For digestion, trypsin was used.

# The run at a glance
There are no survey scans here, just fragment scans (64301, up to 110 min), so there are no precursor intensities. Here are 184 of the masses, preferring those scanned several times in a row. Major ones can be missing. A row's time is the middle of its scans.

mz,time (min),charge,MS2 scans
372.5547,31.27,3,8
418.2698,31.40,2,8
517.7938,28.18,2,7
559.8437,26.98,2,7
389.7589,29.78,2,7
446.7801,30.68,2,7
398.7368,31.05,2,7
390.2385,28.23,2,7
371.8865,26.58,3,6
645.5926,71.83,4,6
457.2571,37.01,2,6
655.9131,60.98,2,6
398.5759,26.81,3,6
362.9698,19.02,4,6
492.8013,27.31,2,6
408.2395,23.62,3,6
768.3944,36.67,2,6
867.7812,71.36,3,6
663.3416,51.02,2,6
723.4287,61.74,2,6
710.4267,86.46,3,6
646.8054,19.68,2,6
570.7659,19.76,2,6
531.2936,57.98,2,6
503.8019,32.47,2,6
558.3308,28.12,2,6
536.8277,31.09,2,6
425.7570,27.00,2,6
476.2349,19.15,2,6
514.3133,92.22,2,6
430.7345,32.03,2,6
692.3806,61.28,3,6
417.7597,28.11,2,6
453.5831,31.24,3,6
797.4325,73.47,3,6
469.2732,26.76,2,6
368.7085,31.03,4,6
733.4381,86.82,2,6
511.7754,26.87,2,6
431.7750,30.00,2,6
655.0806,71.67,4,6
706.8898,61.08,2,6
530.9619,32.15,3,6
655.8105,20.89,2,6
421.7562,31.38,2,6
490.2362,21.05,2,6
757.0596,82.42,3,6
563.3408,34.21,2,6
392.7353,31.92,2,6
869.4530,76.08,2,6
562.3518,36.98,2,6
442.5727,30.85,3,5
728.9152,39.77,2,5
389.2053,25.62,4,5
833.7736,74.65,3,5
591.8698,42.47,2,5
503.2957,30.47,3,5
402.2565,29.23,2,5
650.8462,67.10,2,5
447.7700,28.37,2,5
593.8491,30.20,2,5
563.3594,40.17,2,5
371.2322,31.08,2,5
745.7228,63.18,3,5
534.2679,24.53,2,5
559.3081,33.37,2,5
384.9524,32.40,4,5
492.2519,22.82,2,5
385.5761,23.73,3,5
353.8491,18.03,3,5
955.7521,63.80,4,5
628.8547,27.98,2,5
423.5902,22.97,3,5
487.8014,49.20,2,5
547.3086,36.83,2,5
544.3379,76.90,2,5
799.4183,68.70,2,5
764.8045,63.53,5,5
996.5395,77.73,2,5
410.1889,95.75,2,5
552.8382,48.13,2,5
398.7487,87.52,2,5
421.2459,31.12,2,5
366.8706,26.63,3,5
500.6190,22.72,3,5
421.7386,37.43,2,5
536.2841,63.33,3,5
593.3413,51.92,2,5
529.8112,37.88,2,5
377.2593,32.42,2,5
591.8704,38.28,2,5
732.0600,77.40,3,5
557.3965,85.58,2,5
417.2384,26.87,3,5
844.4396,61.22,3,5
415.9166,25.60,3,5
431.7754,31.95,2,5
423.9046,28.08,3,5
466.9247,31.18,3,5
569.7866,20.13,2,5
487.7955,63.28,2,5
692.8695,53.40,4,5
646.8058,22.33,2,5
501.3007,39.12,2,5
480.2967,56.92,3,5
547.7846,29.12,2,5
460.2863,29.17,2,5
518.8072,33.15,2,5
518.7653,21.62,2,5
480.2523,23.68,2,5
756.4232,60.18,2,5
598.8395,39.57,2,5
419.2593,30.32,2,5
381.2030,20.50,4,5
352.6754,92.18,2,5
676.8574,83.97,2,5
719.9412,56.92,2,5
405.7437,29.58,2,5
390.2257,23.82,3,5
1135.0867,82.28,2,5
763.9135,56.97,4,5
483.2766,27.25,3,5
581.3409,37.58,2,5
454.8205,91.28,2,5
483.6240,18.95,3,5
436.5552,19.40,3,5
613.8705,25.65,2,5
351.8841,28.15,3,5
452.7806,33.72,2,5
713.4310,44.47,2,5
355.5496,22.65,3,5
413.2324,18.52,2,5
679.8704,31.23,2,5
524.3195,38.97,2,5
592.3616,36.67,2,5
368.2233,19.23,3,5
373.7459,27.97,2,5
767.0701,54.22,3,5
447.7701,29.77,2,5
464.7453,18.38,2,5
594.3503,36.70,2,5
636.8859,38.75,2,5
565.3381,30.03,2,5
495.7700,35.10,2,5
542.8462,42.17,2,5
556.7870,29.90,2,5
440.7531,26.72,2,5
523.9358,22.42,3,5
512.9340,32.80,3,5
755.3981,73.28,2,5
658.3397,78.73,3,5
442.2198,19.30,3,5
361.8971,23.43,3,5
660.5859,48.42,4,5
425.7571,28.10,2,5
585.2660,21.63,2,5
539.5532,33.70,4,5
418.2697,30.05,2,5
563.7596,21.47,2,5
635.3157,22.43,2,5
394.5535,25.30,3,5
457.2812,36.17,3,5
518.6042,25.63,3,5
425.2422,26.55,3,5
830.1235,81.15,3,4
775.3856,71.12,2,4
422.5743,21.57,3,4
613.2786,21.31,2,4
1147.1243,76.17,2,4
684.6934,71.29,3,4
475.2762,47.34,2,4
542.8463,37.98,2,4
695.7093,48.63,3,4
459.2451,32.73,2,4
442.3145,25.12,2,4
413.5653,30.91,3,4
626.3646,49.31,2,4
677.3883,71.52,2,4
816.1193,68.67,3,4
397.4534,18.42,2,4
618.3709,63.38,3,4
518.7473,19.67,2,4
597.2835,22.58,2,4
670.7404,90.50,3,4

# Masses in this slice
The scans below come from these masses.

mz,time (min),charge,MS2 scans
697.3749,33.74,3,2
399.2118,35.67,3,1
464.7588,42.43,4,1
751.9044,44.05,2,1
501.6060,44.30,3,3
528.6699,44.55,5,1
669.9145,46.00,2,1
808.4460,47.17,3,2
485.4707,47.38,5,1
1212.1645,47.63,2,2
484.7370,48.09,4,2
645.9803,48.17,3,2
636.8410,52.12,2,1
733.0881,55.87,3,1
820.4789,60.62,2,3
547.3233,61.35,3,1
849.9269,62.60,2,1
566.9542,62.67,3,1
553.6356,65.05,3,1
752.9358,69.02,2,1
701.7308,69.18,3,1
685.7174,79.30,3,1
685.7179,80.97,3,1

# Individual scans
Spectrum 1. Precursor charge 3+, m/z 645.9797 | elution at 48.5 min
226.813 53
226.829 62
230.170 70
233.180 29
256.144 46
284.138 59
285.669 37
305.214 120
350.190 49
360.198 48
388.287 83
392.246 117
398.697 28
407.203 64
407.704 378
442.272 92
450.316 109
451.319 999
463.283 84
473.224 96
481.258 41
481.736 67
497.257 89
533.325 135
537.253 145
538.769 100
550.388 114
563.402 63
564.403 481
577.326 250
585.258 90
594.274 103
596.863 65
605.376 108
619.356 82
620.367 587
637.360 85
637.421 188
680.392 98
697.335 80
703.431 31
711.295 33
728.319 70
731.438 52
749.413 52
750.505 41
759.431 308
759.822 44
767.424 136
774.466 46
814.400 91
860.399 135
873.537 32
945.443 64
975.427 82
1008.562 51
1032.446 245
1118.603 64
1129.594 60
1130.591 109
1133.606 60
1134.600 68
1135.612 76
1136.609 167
Best hit: (+304.21)-LN(+0.98)FSHGDYAEHGQR
Chance of being right: 99%
Labelled peaks: 360.198 y3 | 497.257 y4 | 697.335 y6 | 860.399 y7 | 975.427 y8 | 1032.446 y9 | 585.258 y10 2+ | 759.822 y13 2+ | 533.325 b2 | 680.392 b3 | 767.424 b4 | 481.258 b6 2+ | 538.769 b7 2+ | 749.413 b4-H2O | 305.214 intact tag

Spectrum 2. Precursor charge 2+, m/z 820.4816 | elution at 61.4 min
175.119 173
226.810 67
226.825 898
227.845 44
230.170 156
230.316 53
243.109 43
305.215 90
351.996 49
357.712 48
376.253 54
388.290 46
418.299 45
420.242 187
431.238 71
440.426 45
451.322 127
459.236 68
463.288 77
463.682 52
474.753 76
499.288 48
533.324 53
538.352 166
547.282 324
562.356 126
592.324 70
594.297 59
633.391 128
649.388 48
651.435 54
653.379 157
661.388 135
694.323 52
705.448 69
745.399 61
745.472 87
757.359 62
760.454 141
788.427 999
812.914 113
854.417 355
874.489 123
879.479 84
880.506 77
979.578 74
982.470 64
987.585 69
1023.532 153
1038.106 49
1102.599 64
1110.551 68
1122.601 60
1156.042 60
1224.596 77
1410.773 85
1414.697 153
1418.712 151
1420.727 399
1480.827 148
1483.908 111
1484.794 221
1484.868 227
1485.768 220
Best hit: (+304.21)-DIQVNIDSK(+304.21)
Chance of being right: 99%
Labelled peaks: 451.322 y1 | 538.352 y2 | 653.379 y3 | 880.506 y5 | 979.578 y6 | 420.242 b1 | 533.324 b2 | 661.388 b3 | 760.454 b4 | 874.489 b5 | 987.585 b6 | 1102.599 b7 | 633.391 a3 | 305.215 intact tag

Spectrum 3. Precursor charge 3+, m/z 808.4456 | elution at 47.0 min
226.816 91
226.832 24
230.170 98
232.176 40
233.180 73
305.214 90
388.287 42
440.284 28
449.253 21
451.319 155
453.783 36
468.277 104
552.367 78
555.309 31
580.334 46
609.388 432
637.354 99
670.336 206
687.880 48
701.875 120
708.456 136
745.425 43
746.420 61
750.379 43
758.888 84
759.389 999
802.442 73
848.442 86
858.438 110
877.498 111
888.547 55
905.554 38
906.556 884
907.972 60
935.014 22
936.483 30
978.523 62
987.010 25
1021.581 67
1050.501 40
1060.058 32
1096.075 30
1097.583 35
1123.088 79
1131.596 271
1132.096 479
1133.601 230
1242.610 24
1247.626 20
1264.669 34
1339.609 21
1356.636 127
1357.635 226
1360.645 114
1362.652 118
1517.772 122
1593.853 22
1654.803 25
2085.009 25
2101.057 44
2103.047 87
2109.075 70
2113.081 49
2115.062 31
Best hit: (+304.21)-YSN(+0.98)GK(+304.21)NEDPTVGTK(+304.21)
Chance of being right: 99%
Labelled peaks: 451.319 y1 | 552.367 y2 | 609.388 y3 | 708.456 y4 | 906.556 y6 | 453.783 y6 2+ | 1021.581 y7 | 1264.669 y9 | 877.498 y11 2+ | 935.014 y12 2+ | 978.523 y13 2+ | 468.277 b1 | 555.309 b2 | 670.336 b3 | 580.334 b5 2+ | 637.354 b6 2+ | 701.875 b7 2+ | 1517.772 b8 | 759.389 b8 2+ | 858.438 b10 2+ | 907.972 b11 2+ | 936.483 b12 2+ | 987.010 b13 2+ | 888.547 y6-H2O | 1133.601 y8-NH3 | 750.379 b8-H2O 2+ | 440.284 a1 | 802.442 parent-H2O 3+ | 305.214 intact tag

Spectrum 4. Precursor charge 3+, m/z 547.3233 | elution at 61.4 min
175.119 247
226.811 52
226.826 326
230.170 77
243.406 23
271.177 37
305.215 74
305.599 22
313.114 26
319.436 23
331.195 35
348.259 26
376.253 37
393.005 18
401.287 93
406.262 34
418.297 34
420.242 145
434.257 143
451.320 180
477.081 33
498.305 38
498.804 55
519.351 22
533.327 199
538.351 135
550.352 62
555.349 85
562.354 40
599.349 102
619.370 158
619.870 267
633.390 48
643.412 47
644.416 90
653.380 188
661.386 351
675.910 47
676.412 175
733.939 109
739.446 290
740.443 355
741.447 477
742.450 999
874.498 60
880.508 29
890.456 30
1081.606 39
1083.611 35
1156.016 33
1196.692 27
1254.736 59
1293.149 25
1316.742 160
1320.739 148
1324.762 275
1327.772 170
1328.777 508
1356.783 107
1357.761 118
The same neutral mass as scan 2, at another charge and at about the same time. Shared peaks include scan 2's b1, b2, b3, b5, y1, y2, y3 and y5.
Best hit: (+304.21)-DIQVNIDSK(+304.21)
Chance of being right: 99%
Labelled peaks: 451.320 y1 | 538.351 y2 | 653.380 y3 | 880.508 y5 | 420.242 b1 | 533.327 b2 | 661.386 b3 | 874.498 b5 | 742.450 b4-H2O | 633.390 a3 | 305.215 intact tag

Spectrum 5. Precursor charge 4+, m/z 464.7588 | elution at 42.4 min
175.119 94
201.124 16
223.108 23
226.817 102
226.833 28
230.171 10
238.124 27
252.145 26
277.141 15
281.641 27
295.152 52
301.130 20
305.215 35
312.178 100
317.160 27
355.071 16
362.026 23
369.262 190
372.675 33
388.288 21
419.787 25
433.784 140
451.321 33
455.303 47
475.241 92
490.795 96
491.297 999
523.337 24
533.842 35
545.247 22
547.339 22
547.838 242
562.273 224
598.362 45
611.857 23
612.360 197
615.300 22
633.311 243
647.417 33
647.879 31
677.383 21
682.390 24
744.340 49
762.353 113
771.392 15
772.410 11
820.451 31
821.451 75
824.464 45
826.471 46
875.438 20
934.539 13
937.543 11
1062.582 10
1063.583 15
Best hit: (+304.21)-K(+304.21)EDLEASYHR
Chance of being right: 99%
Labelled peaks: 175.119 y1 | 312.178 y2 | 475.241 y3 | 238.124 y3 2+ | 562.273 y4 | 281.641 y4 2+ | 633.311 y5 | 317.160 y5 2+ | 762.353 y6 | 875.438 y7 | 369.262 b1 2+ | 433.784 b2 2+ | 491.297 b3 2+ | 547.838 b4 2+ | 612.360 b5 2+ | 647.879 b6 2+ | 295.152 y2-NH3 | 545.247 y4-NH3 | 615.300 y5-H2O | 744.340 y6-H2O | 372.675 y6-H2O 2+ | 682.390 b7-H2O 2+ | 301.130 int YH | 305.215 intact tag

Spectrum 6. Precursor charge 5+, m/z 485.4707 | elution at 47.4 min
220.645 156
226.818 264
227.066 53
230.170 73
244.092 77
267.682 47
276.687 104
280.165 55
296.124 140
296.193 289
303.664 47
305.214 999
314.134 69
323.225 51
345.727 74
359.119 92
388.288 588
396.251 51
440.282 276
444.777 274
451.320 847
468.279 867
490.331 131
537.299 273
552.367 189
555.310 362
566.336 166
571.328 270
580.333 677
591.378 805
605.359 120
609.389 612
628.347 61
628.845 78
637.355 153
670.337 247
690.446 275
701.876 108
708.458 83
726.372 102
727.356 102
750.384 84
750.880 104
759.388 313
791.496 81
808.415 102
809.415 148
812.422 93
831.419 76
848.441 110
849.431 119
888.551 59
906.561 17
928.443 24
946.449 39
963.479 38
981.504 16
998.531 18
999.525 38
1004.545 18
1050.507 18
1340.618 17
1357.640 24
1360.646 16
The same neutral mass as scan 3, at another charge and at about the same time. Shared peaks include that scan's b6 2+, b7 2+, b8 2+, y1, y2, y3, y4 and y6.
Best hit: (+304.21)-YSN(+0.98)GK(+304.21)NEDPTVGTK(+304.21)
Chance of being right: 99%
Labelled peaks: 451.320 y1 | 552.367 y2 | 276.687 y2 2+ | 609.389 y3 | 708.458 y4 | 906.561 y6 | 468.279 b1 | 555.310 b2 | 670.337 b3 | 727.356 b4 | 580.333 b5 2+ | 637.355 b6 2+ | 701.876 b7 2+ | 759.388 b8 2+ | 267.682 y2-H2O 2+ | 591.378 y3-H2O | 296.193 y3-H2O 2+ | 690.446 y4-H2O | 345.727 y4-H2O 2+ | 791.496 y5-H2O | 396.251 y5-H2O 2+ | 888.551 y6-H2O | 444.777 y6-H2O 2+ | 537.299 b2-H2O | 571.328 b5-H2O 2+ | 628.347 b6-H2O 2+ | 628.845 b6-NH3 2+ | 750.384 b8-H2O 2+ | 750.880 b8-NH3 2+ | 849.431 b10-H2O 2+ | 440.282 a1 | 244.092 int NE | 296.124 int DPT-H2O | 314.134 int DPT | 359.119 int NED | 490.331 int GK(+304.21) | 605.359 int N(+0.98)GK(+304.21) | 305.214 intact tag

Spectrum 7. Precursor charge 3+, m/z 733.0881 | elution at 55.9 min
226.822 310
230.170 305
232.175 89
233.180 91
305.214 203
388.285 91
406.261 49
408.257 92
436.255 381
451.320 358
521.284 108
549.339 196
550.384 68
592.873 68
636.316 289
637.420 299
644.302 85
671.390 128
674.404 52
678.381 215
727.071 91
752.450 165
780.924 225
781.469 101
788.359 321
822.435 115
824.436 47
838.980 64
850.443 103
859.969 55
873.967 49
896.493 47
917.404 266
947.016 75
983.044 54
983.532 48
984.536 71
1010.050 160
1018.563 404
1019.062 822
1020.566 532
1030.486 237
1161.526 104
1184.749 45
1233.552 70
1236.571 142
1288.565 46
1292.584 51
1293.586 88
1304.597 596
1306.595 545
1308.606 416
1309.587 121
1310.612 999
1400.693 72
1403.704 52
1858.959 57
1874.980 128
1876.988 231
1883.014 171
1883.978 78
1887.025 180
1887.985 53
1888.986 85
Best hit: (+304.21)-TDDLTYK(+304.21)DSVK(+304.21)
Chance of being right: 99%
Labelled peaks: 451.320 y1 | 550.384 y2 | 637.420 y3 | 752.450 y4 | 1184.749 y5 | 592.873 y5 2+ | 674.404 y6 2+ | 781.469 y8 2+ | 838.980 y9 2+ | 896.493 y10 2+ | 406.261 b1 | 521.284 b2 | 636.316 b3 | 850.443 b5 | 780.924 b8 2+ | 824.436 b9 2+ | 873.967 b10 2+ | 727.071 parent-H2O 3+ | 305.214 intact tag

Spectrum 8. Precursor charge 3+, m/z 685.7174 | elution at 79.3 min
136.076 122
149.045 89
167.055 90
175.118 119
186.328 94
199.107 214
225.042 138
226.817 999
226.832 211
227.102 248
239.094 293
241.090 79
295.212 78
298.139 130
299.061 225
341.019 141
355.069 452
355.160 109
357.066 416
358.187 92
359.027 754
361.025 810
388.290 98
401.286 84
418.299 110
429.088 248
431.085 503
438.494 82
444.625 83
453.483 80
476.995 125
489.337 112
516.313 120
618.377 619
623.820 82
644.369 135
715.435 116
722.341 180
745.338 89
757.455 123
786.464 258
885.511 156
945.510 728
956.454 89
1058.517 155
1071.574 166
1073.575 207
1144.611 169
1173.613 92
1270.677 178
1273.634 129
Best hit: (+304.21)-LAEPAPTGEQLQN(+0.98)ILR
Chance of being right: 95%
Labelled peaks: 175.118 y1 | 401.286 y3 | 516.313 y4 | 644.369 y5 | 757.455 y6 | 885.511 y7 | 1071.574 y9 | 418.299 b1 | 489.337 b2 | 618.377 b3 | 715.435 b4 | 786.464 b5

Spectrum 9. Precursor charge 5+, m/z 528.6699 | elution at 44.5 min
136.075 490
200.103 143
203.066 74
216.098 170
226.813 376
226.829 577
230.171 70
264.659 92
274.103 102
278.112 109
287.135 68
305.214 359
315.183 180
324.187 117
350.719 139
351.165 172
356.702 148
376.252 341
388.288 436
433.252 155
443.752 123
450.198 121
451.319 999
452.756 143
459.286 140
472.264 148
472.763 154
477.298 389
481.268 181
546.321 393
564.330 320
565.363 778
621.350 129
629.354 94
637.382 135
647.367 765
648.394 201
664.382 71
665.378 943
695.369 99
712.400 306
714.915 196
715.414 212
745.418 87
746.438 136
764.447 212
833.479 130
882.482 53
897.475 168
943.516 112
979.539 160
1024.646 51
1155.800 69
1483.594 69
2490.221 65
Best hit: (+304.21)-ATSTVTGGYAQSDAQGQM(+15.99)NK(+304.21)
Chance of being right: 99%
Labelled peaks: 451.319 y1 | 565.363 y2 | 712.400 y3 | 356.702 y3 2+ | 897.475 y5 | 376.252 b1 | 477.298 b2 | 564.330 b3 | 665.378 b4 | 764.447 b5 | 979.539 b8 | 648.394 y3-CH4SO | 695.369 y3-NH3 | 833.479 y5-CH4SO | 459.286 b2-H2O | 546.321 b3-H2O | 647.367 b4-H2O | 746.438 b5-H2O | 637.382 a4 | 200.103 int AQ | 203.066 int SD | 216.098 int QS | 274.103 int SDA | 278.112 int GGY | 287.135 int AQS | 450.198 int YAQS | 136.075 Imm-Y | 305.214 intact tag

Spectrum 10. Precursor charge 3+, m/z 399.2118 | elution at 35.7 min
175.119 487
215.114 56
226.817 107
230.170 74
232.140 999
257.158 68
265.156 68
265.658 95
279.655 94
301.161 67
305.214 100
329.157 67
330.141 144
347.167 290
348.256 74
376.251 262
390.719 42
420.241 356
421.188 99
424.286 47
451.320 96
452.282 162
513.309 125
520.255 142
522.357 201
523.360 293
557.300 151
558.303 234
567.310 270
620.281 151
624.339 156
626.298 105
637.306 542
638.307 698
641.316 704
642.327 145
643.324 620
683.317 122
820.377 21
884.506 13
Best hit: (+304.21)-AHYVMDR
Chance of being right: 80%
Labelled peaks: 175.119 y1 | 421.188 y3 | 520.255 y4 | 683.317 y5 | 820.377 y6 | 376.251 b1 | 513.309 b2 | 257.158 b2 2+ | 348.256 a1 | 305.214 intact tag

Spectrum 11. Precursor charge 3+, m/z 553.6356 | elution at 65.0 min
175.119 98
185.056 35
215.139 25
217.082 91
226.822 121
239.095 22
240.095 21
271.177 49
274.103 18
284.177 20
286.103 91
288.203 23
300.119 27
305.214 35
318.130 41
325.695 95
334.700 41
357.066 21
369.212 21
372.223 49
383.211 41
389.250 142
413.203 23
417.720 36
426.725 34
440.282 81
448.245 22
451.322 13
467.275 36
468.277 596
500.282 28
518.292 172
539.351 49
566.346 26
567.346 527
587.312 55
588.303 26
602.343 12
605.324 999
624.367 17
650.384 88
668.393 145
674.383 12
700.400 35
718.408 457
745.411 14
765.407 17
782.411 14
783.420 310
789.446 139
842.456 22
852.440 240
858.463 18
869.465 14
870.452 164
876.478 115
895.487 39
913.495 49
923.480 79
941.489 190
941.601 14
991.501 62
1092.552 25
Best hit: (+304.21)-YVTDSAISETLR
Chance of being right: 99%
Labelled peaks: 175.119 y1 | 288.203 y2 | 389.250 y3 | 518.292 y4 | 605.324 y5 | 718.408 y6 | 789.446 y7 | 876.478 y8 | 991.501 y9 | 1092.552 y10 | 468.277 b1 | 567.346 b2 | 668.393 b3 | 783.420 b4 | 870.452 b5 | 941.489 b6 | 271.177 y2-NH3 | 372.223 y3-NH3 | 500.282 y4-H2O | 587.312 y5-H2O | 588.303 y5-NH3 | 700.400 y6-H2O | 858.463 y8-H2O | 650.384 b3-H2O | 765.407 b4-H2O | 852.440 b5-H2O | 923.480 b6-H2O | 440.282 a1 | 539.351 a2 | 842.456 a5 | 913.495 a6 | 215.139 int TL | 217.082 int TD | 274.103 int DSA | 300.119 int SET-H2O | 318.130 int SET | 305.214 intact tag

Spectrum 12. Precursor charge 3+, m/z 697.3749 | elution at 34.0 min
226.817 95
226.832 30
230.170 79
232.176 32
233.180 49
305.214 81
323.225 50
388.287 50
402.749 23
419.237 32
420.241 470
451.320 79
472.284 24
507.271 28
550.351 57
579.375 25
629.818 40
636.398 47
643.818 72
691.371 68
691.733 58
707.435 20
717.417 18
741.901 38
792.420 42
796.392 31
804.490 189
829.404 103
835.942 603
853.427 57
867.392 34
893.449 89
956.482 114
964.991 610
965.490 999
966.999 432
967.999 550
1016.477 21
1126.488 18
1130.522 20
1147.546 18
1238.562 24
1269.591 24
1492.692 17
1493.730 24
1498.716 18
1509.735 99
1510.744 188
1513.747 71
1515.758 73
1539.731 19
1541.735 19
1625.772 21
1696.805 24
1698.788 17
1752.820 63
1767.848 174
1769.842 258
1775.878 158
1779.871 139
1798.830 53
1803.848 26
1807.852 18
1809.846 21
Best hit: (+304.21)-N(+0.98)STSTGYNRPAGQK(+304.21)
Chance of being right: 99%
Labelled peaks: 451.320 y1 | 579.375 y2 | 636.398 y3 | 707.435 y4 | 804.490 y5 | 402.749 y5 2+ | 741.901 y11 2+ | 792.420 y12 2+ | 835.942 y13 2+ | 420.241 b1 | 507.271 b2 | 796.392 b5 | 853.427 b6 | 1016.477 b7 | 1130.522 b8 | 643.818 b9 2+ | 472.284 y6-NH3 2+ | 1269.591 b9-NH3 | 1493.730 b12-H2O | 691.371 parent-H2O 3+ | 305.214 intact tag

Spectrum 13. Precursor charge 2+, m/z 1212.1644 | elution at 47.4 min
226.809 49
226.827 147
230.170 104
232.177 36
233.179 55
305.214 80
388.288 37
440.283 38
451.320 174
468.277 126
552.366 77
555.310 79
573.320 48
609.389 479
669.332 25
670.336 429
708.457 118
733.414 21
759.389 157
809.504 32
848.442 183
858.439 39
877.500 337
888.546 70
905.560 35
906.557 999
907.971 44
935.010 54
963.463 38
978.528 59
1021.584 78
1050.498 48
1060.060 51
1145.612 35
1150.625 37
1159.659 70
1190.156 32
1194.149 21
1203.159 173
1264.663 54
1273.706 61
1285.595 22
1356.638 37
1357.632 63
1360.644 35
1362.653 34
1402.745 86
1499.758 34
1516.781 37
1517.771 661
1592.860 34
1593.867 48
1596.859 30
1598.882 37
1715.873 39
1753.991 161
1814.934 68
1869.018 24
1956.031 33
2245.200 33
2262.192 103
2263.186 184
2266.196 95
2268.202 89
The same neutral mass as scan 3, at another charge and at about the same time. The peaks in common include that scan's y3, y4, y6, y7, y9, y11 2+, y12 2+ and y13 2+.
Best hit: (+304.21)-YSN(+0.98)GK(+304.21)NEDPTVGTK(+304.21)
Chance of being right: 99%
Labelled peaks: 451.320 y1 | 552.366 y2 | 609.389 y3 | 708.457 y4 | 809.504 y5 | 906.557 y6 | 1021.584 y7 | 1150.625 y8 | 1264.663 y9 | 1753.991 y11 | 877.500 y11 2+ | 1869.018 y12 | 935.010 y12 2+ | 978.528 y13 2+ | 468.277 b1 | 555.310 b2 | 670.336 b3 | 1159.659 b5 | 1273.706 b6 | 1402.745 b7 | 1517.771 b8 | 759.389 b8 2+ | 1715.873 b10 | 858.439 b10 2+ | 1814.934 b11 | 907.971 b11 2+ | 888.546 y6-H2O | 1499.758 b8-H2O | 440.283 a1 | 1203.159 parent-H2O 2+ | 733.414 int GK(+304.21)NE | 305.214 intact tag

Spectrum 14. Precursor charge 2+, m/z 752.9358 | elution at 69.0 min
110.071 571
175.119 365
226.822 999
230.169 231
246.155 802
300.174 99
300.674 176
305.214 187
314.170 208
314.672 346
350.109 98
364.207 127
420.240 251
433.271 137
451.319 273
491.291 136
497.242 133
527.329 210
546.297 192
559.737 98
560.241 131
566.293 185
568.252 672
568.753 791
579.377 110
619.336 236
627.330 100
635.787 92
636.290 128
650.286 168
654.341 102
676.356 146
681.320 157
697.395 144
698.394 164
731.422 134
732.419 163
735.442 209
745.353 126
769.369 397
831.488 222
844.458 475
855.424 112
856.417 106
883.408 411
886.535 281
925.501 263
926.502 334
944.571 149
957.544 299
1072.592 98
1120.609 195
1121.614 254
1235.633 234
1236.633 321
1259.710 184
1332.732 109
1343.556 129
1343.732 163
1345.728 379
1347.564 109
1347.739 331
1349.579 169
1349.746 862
Best hit: (+304.21)-QADIVLLSDAR
Chance of being right: 99%
Labelled peaks: 175.119 y1 | 246.155 y2 | 886.535 y8 | 1072.592 y10 | 433.271 b1 | 619.336 b3 | 732.419 b4 | 831.488 b5 | 944.571 b6 | 1259.710 b9 | 305.214 intact tag
Likely interfering peptide: (+304.21)-DYADNHDYINALANSVR/3 at m/z 752.37, with 546.297 y5 | 654.341 b3 | 769.369 b4 | 844.458 y8 | 883.408 b5 | 957.544 y9 | 1120.609 y10 | 1235.633 y11

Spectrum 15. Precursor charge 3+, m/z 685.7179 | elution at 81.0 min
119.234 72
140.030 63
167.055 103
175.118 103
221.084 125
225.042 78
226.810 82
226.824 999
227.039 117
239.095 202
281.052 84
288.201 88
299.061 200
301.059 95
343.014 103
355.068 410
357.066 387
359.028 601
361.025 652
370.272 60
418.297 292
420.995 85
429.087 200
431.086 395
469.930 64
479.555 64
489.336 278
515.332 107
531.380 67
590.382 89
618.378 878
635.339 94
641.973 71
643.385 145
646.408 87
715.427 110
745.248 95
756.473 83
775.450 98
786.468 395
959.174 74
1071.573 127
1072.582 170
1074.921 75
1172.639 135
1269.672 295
The same precursor as scan 8, but 2 min later. A modification may sit on another residue here, which would move the fragments between the two sites. The peaks in common include scan 8's b1, b2, b3, b4, b5, y1 and y9.
Best hit: (+304.21)-LAEPAPTGEQ(+0.98)LQNILR
Chance of being right: 95%
Labelled peaks: 175.118 y1 | 288.201 y2 | 515.332 y4 | 643.385 y5 | 756.473 y6 | 1071.573 y9 | 1172.639 y10 | 1269.672 y11 | 635.339 y11 2+ | 418.297 b1 | 489.336 b2 | 618.378 b3 | 715.427 b4 | 786.468 b5 | 590.382 a3

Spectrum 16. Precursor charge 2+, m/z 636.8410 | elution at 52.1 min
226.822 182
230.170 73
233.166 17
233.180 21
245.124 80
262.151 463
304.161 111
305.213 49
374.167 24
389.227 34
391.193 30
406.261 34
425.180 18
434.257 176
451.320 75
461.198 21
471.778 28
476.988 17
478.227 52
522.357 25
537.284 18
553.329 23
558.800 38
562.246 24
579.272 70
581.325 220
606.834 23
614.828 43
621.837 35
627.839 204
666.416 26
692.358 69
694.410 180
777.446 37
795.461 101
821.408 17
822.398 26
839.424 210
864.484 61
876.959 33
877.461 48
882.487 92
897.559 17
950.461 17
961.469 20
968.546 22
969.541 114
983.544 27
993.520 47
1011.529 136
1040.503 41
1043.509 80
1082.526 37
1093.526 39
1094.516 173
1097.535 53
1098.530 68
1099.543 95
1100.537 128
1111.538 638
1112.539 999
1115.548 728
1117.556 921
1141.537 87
Best hit: (+304.21)-EFLTSESR
Chance of being right: 99%
Labelled peaks: 262.151 y2 | 391.193 y3 | 478.227 y4 | 579.272 y5 | 692.358 y6 | 839.424 y7 | 434.257 b1 | 581.325 b2 | 694.410 b3 | 795.461 b4 | 882.487 b5 | 1011.529 b6 | 245.124 y2-NH3 | 374.167 y3-NH3 | 461.198 y4-NH3 | 562.246 y5-NH3 | 821.408 y7-H2O | 822.398 y7-NH3 | 777.446 b4-H2O | 864.484 b5-H2O | 993.520 b6-H2O | 406.261 a1 | 553.329 a2 | 666.416 a3 | 627.839 parent-H2O 2+ | 305.213 intact tag

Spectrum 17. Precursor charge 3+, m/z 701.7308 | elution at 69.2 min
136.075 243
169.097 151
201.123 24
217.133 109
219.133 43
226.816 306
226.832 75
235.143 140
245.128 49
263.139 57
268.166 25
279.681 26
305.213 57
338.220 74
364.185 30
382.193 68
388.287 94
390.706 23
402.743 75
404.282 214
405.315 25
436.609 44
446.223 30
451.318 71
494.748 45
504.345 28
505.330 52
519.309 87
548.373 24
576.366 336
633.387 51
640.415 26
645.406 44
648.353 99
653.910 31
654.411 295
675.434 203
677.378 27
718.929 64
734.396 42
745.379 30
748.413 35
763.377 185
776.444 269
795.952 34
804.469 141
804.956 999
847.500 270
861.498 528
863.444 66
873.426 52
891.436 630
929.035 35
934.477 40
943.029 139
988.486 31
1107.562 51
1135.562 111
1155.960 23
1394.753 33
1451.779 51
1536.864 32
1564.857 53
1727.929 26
Best hit: (+304.21)-VTAVEAK(+304.21)EDGIYVT
Chance of being right: 99%
Labelled peaks: 219.133 y2 | 382.193 y3 | 404.282 b1 | 505.330 b2 | 576.366 b3 | 675.434 b4 | 654.411 b7 2+ | 718.929 b8 2+ | 776.444 b9 2+ | 804.956 b10 2+ | 861.498 b11 2+ | 943.029 b12 2+ | 201.123 y2-H2O | 364.185 y3-H2O | 645.406 b7-H2O 2+ | 795.952 b10-H2O 2+ | 548.373 a3 | 235.143 int YV-CO | 263.139 int YV | 504.345 int AK(+304.21) | 633.387 int EAK(+304.21) | 677.378 int K(+304.21)ED | 734.396 int K(+304.21)EDG | 748.413 int AK(+304.21)ED | 136.075 Imm-Y | 305.213 intact tag

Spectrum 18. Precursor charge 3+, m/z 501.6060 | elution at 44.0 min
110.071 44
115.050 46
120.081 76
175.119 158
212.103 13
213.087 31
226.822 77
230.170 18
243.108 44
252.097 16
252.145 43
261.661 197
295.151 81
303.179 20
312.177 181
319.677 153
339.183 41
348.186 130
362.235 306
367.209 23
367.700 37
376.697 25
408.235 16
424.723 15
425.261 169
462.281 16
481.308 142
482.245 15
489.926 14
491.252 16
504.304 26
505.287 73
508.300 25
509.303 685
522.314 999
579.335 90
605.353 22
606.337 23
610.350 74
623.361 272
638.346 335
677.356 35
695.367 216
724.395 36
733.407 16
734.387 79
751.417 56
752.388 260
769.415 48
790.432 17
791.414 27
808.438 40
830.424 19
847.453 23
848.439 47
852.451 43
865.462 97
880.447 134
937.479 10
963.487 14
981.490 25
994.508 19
Best hit: (+304.21)-GFEGGQTPLHR
Chance of being right: 99%
Labelled peaks: 175.119 y1 | 312.177 y2 | 425.261 y3 | 522.314 y4 | 261.661 y4 2+ | 623.361 y5 | 751.417 y6 | 808.438 y7 | 865.462 y8 | 994.508 y9 | 362.235 b1 | 509.303 b2 | 638.346 b3 | 695.367 b4 | 752.388 b5 | 880.447 b6 | 981.490 b7 | 295.151 y2-NH3 | 408.235 y3-NH3 | 504.304 y4-H2O | 505.287 y4-NH3 | 605.353 y5-H2O | 606.337 y5-NH3 | 303.179 y5-H2O 2+ | 733.407 y6-H2O | 367.209 y6-H2O 2+ | 367.700 y6-NH3 2+ | 790.432 y7-H2O | 791.414 y7-NH3 | 847.453 y8-H2O | 848.439 y8-NH3 | 424.723 y8-NH3 2+ | 677.356 b4-H2O | 963.487 b7-H2O | 481.308 a2 | 610.350 a3 | 724.395 a5 | 852.451 a6 | 115.050 int GG | 243.108 int GGQ | 110.071 Imm-H | 120.081 Imm-F

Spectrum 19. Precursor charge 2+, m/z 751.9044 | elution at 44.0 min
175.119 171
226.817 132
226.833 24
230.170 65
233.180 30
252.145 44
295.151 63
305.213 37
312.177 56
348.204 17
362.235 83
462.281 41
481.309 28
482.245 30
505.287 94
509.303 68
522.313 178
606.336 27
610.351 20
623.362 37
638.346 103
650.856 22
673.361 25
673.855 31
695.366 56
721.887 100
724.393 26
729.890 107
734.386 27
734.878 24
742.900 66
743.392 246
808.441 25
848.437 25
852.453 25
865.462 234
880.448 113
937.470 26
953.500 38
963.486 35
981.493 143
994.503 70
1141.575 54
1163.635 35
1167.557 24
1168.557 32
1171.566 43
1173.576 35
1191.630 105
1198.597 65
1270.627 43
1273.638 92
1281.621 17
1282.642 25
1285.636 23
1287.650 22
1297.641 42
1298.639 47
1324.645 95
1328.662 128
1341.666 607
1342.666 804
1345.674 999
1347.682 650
Same neutral mass as scan 18, in a different charge state and at about the same time. Recurring here: scan 18's b7, y1, y2, y4, y5, y7, y8 and y9.
Best hit: (+304.21)-GFEGGQTPLHR
Chance of being right: 99%
Labelled peaks: 175.119 y1 | 312.177 y2 | 522.313 y4 | 623.362 y5 | 808.441 y7 | 865.462 y8 | 994.503 y9 | 1141.575 y10 | 362.235 b1 | 509.303 b2 | 638.346 b3 | 695.366 b4 | 880.448 b6 | 981.493 b7 | 1191.630 b9 | 295.151 y2-NH3 | 505.287 y4-NH3 | 606.336 y5-NH3 | 848.437 y8-NH3 | 963.486 b7-H2O | 481.309 a2 | 610.351 a3 | 852.453 a6 | 953.500 a7 | 1163.635 a9 | 742.900 parent-H2O 2+ | 743.392 parent-NH3 2+ | 348.204 int PLH | 305.213 intact tag

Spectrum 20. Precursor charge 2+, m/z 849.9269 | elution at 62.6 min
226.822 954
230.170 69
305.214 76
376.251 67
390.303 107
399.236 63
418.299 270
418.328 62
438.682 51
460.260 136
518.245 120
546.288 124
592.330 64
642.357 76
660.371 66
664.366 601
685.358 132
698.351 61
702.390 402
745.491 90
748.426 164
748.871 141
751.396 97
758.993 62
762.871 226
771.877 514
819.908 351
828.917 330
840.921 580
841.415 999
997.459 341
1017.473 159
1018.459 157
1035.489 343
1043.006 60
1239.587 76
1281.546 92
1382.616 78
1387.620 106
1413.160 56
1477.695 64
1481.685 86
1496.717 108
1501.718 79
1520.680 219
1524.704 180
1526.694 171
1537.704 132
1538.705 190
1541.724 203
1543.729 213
Best hit: (+304.21)-LMDSMDLERER
Chance of being right: 99%
Labelled peaks: 460.260 y3 | 702.390 y5 | 1035.489 y8 | 518.245 y8 2+ | 1281.546 y10 | 418.299 b1 | 664.366 b3 | 751.396 b4 | 997.459 b6 | 1239.587 b8 | 698.351 b9 2+ | 762.871 b10 2+ | 685.358 y5-NH3 | 1017.473 y8-H2O | 1018.459 y8-NH3 | 390.303 a1 | 840.921 parent-H2O 2+ | 841.415 parent-NH3 2+ | 399.236 int LER | 305.214 intact tag

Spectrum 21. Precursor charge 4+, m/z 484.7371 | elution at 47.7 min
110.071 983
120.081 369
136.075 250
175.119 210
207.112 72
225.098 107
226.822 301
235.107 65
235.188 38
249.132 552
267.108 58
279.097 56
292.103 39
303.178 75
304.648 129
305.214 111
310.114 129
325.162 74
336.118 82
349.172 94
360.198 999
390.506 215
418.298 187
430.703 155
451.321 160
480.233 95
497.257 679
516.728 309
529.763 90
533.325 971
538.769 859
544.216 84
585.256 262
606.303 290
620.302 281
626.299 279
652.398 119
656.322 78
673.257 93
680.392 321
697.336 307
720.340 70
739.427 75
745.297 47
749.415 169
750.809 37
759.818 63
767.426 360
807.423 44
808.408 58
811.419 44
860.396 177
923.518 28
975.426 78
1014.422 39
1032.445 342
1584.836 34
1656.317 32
Same neutral mass as scan 1, at another charge. Recurring here: scan 1's y3, y4, y6, y7, y8, y9, y10 2+ and y13 2+.
Best hit: (+304.21)-LN(+0.98)FSHGDYAEHGQR
Chance of being right: 99%
Labelled peaks: 175.119 y1 | 303.178 y2 | 360.198 y3 | 497.257 y4 | 249.132 y4 2+ | 626.299 y5 | 697.336 y6 | 349.172 y6 2+ | 860.396 y7 | 430.703 y7 2+ | 975.426 y8 | 1032.445 y9 | 516.728 y9 2+ | 585.256 y10 2+ | 390.506 y10 3+ | 759.818 y13 2+ | 418.298 b1 | 533.325 b2 | 680.392 b3 | 767.426 b4 | 538.769 b7 2+ | 620.302 b8 2+ | 720.340 b10 2+ | 304.648 y5-H2O 2+ | 750.809 y13-H2O 2+ | 749.415 b4-H2O | 529.763 b7-H2O 2+ | 652.398 a3 | 739.427 a4 | 480.233 parent-H2O 4+ | 207.112 int FS-CO | 225.098 int SH | 235.107 int FS | 267.108 int EH | 279.097 int DY | 310.114 int HGD | 336.118 int GDY | 110.071 Imm-H | 120.081 Imm-F | 136.075 Imm-Y | 305.214 intact tag

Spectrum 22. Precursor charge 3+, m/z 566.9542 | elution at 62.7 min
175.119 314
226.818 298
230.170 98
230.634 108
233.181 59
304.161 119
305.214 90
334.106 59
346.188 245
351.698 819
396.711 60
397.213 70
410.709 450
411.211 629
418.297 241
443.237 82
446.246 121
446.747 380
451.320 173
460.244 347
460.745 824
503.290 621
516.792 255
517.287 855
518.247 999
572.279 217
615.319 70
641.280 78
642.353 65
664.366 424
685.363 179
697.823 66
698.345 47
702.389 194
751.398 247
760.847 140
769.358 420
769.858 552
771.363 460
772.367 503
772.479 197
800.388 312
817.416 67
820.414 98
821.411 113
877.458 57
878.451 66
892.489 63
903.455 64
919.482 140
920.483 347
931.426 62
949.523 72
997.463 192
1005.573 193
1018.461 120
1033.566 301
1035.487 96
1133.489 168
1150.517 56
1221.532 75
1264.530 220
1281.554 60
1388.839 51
Same neutral mass as scan 20, in a different charge state and at about the same time. Shared peaks include scan 20's b3, b4, b6, b9 2+, y5, y8, y8 2+ and y10.
Best hit: (+304.21)-LMDSMDLERER
Chance of being right: 99%
Labelled peaks: 175.119 y1 | 304.161 y2 | 230.634 y3 2+ | 702.389 y5 | 351.698 y5 2+ | 817.416 y6 | 1035.487 y8 | 518.247 y8 2+ | 1150.517 y9 | 1281.554 y10 | 641.280 y10 2+ | 418.297 b1 | 664.366 b3 | 751.398 b4 | 997.463 b6 | 698.345 b9 2+ | 443.237 y3-NH3 | 572.279 y4-NH3 | 685.363 y5-NH3 | 800.388 y6-NH3 | 931.426 y7-NH3 | 1018.461 y8-NH3 | 1133.489 y9-NH3 | 1264.530 y10-NH3 | 334.106 int MDS | 305.214 intact tag

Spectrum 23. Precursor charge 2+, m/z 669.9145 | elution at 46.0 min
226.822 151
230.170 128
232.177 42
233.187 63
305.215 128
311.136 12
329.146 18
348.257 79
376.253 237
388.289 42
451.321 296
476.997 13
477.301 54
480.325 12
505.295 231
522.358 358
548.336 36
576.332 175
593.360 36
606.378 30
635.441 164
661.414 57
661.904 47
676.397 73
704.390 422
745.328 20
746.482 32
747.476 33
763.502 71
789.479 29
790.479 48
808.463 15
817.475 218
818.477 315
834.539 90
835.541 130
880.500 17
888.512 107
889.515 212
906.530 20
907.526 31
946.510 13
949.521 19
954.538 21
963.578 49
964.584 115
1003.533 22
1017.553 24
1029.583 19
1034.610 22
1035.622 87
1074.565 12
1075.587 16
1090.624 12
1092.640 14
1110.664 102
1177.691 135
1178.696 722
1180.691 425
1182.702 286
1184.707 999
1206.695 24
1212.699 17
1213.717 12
Best hit: (+304.21)-AEAQIAK(+304.21)
Chance of being right: 99%
Labelled peaks: 451.321 y1 | 522.358 y2 | 635.441 y3 | 763.502 y4 | 834.539 y5 | 963.578 y6 | 376.253 b1 | 505.295 b2 | 576.332 b3 | 704.390 b4 | 817.475 b5 | 888.512 b6 | 348.257 a1 | 477.301 a2 | 548.336 a3 | 676.397 a4 | 789.479 a5 | 311.136 int EAQ-H2O | 329.146 int EAQ | 305.215 intact tag

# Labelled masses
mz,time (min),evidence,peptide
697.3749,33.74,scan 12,(+304.21)-N(+0.98)STSTGYNRPAGQK(+304.21)
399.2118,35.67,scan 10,(+304.21)-AHYVMDR (uncertain)
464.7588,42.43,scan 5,(+304.21)-K(+304.21)EDLEASYHR
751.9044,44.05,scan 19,(+304.21)-GFEGGQTPLHR
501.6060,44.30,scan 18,(+304.21)-GFEGGQTPLHR
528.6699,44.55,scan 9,(+304.21)-ATSTVTGGYAQSDAQGQM(+15.99)NK(+304.21)
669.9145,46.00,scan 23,(+304.21)-AEAQIAK(+304.21)
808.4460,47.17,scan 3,(+304.21)-YSN(+0.98)GK(+304.21)NEDPTVGTK(+304.21)
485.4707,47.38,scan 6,(+304.21)-YSN(+0.98)GK(+304.21)NEDPTVGTK(+304.21)
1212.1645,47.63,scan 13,(+304.21)-YSN(+0.98)GK(+304.21)NEDPTVGTK(+304.21)
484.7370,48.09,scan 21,(+304.21)-LN(+0.98)FSHGDYAEHGQR
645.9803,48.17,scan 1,(+304.21)-LN(+0.98)FSHGDYAEHGQR
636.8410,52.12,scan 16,(+304.21)-EFLTSESR
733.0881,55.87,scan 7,(+304.21)-TDDLTYK(+304.21)DSVK(+304.21)
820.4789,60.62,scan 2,(+304.21)-DIQVNIDSK(+304.21)
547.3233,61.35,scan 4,(+304.21)-DIQVNIDSK(+304.21)
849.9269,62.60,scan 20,(+304.21)-LMDSMDLERER
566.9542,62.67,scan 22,(+304.21)-LMDSMDLERER
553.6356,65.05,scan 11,(+304.21)-YVTDSAISETLR
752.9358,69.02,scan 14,(+304.21)-QADIVLLSDAR
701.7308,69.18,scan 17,(+304.21)-VTAVEAK(+304.21)EDGIYVT
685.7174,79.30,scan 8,(+304.21)-LAEPAPTGEQLQN(+0.98)ILR
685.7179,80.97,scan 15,(+304.21)-LAEPAPTGEQ(+0.98)LQNILR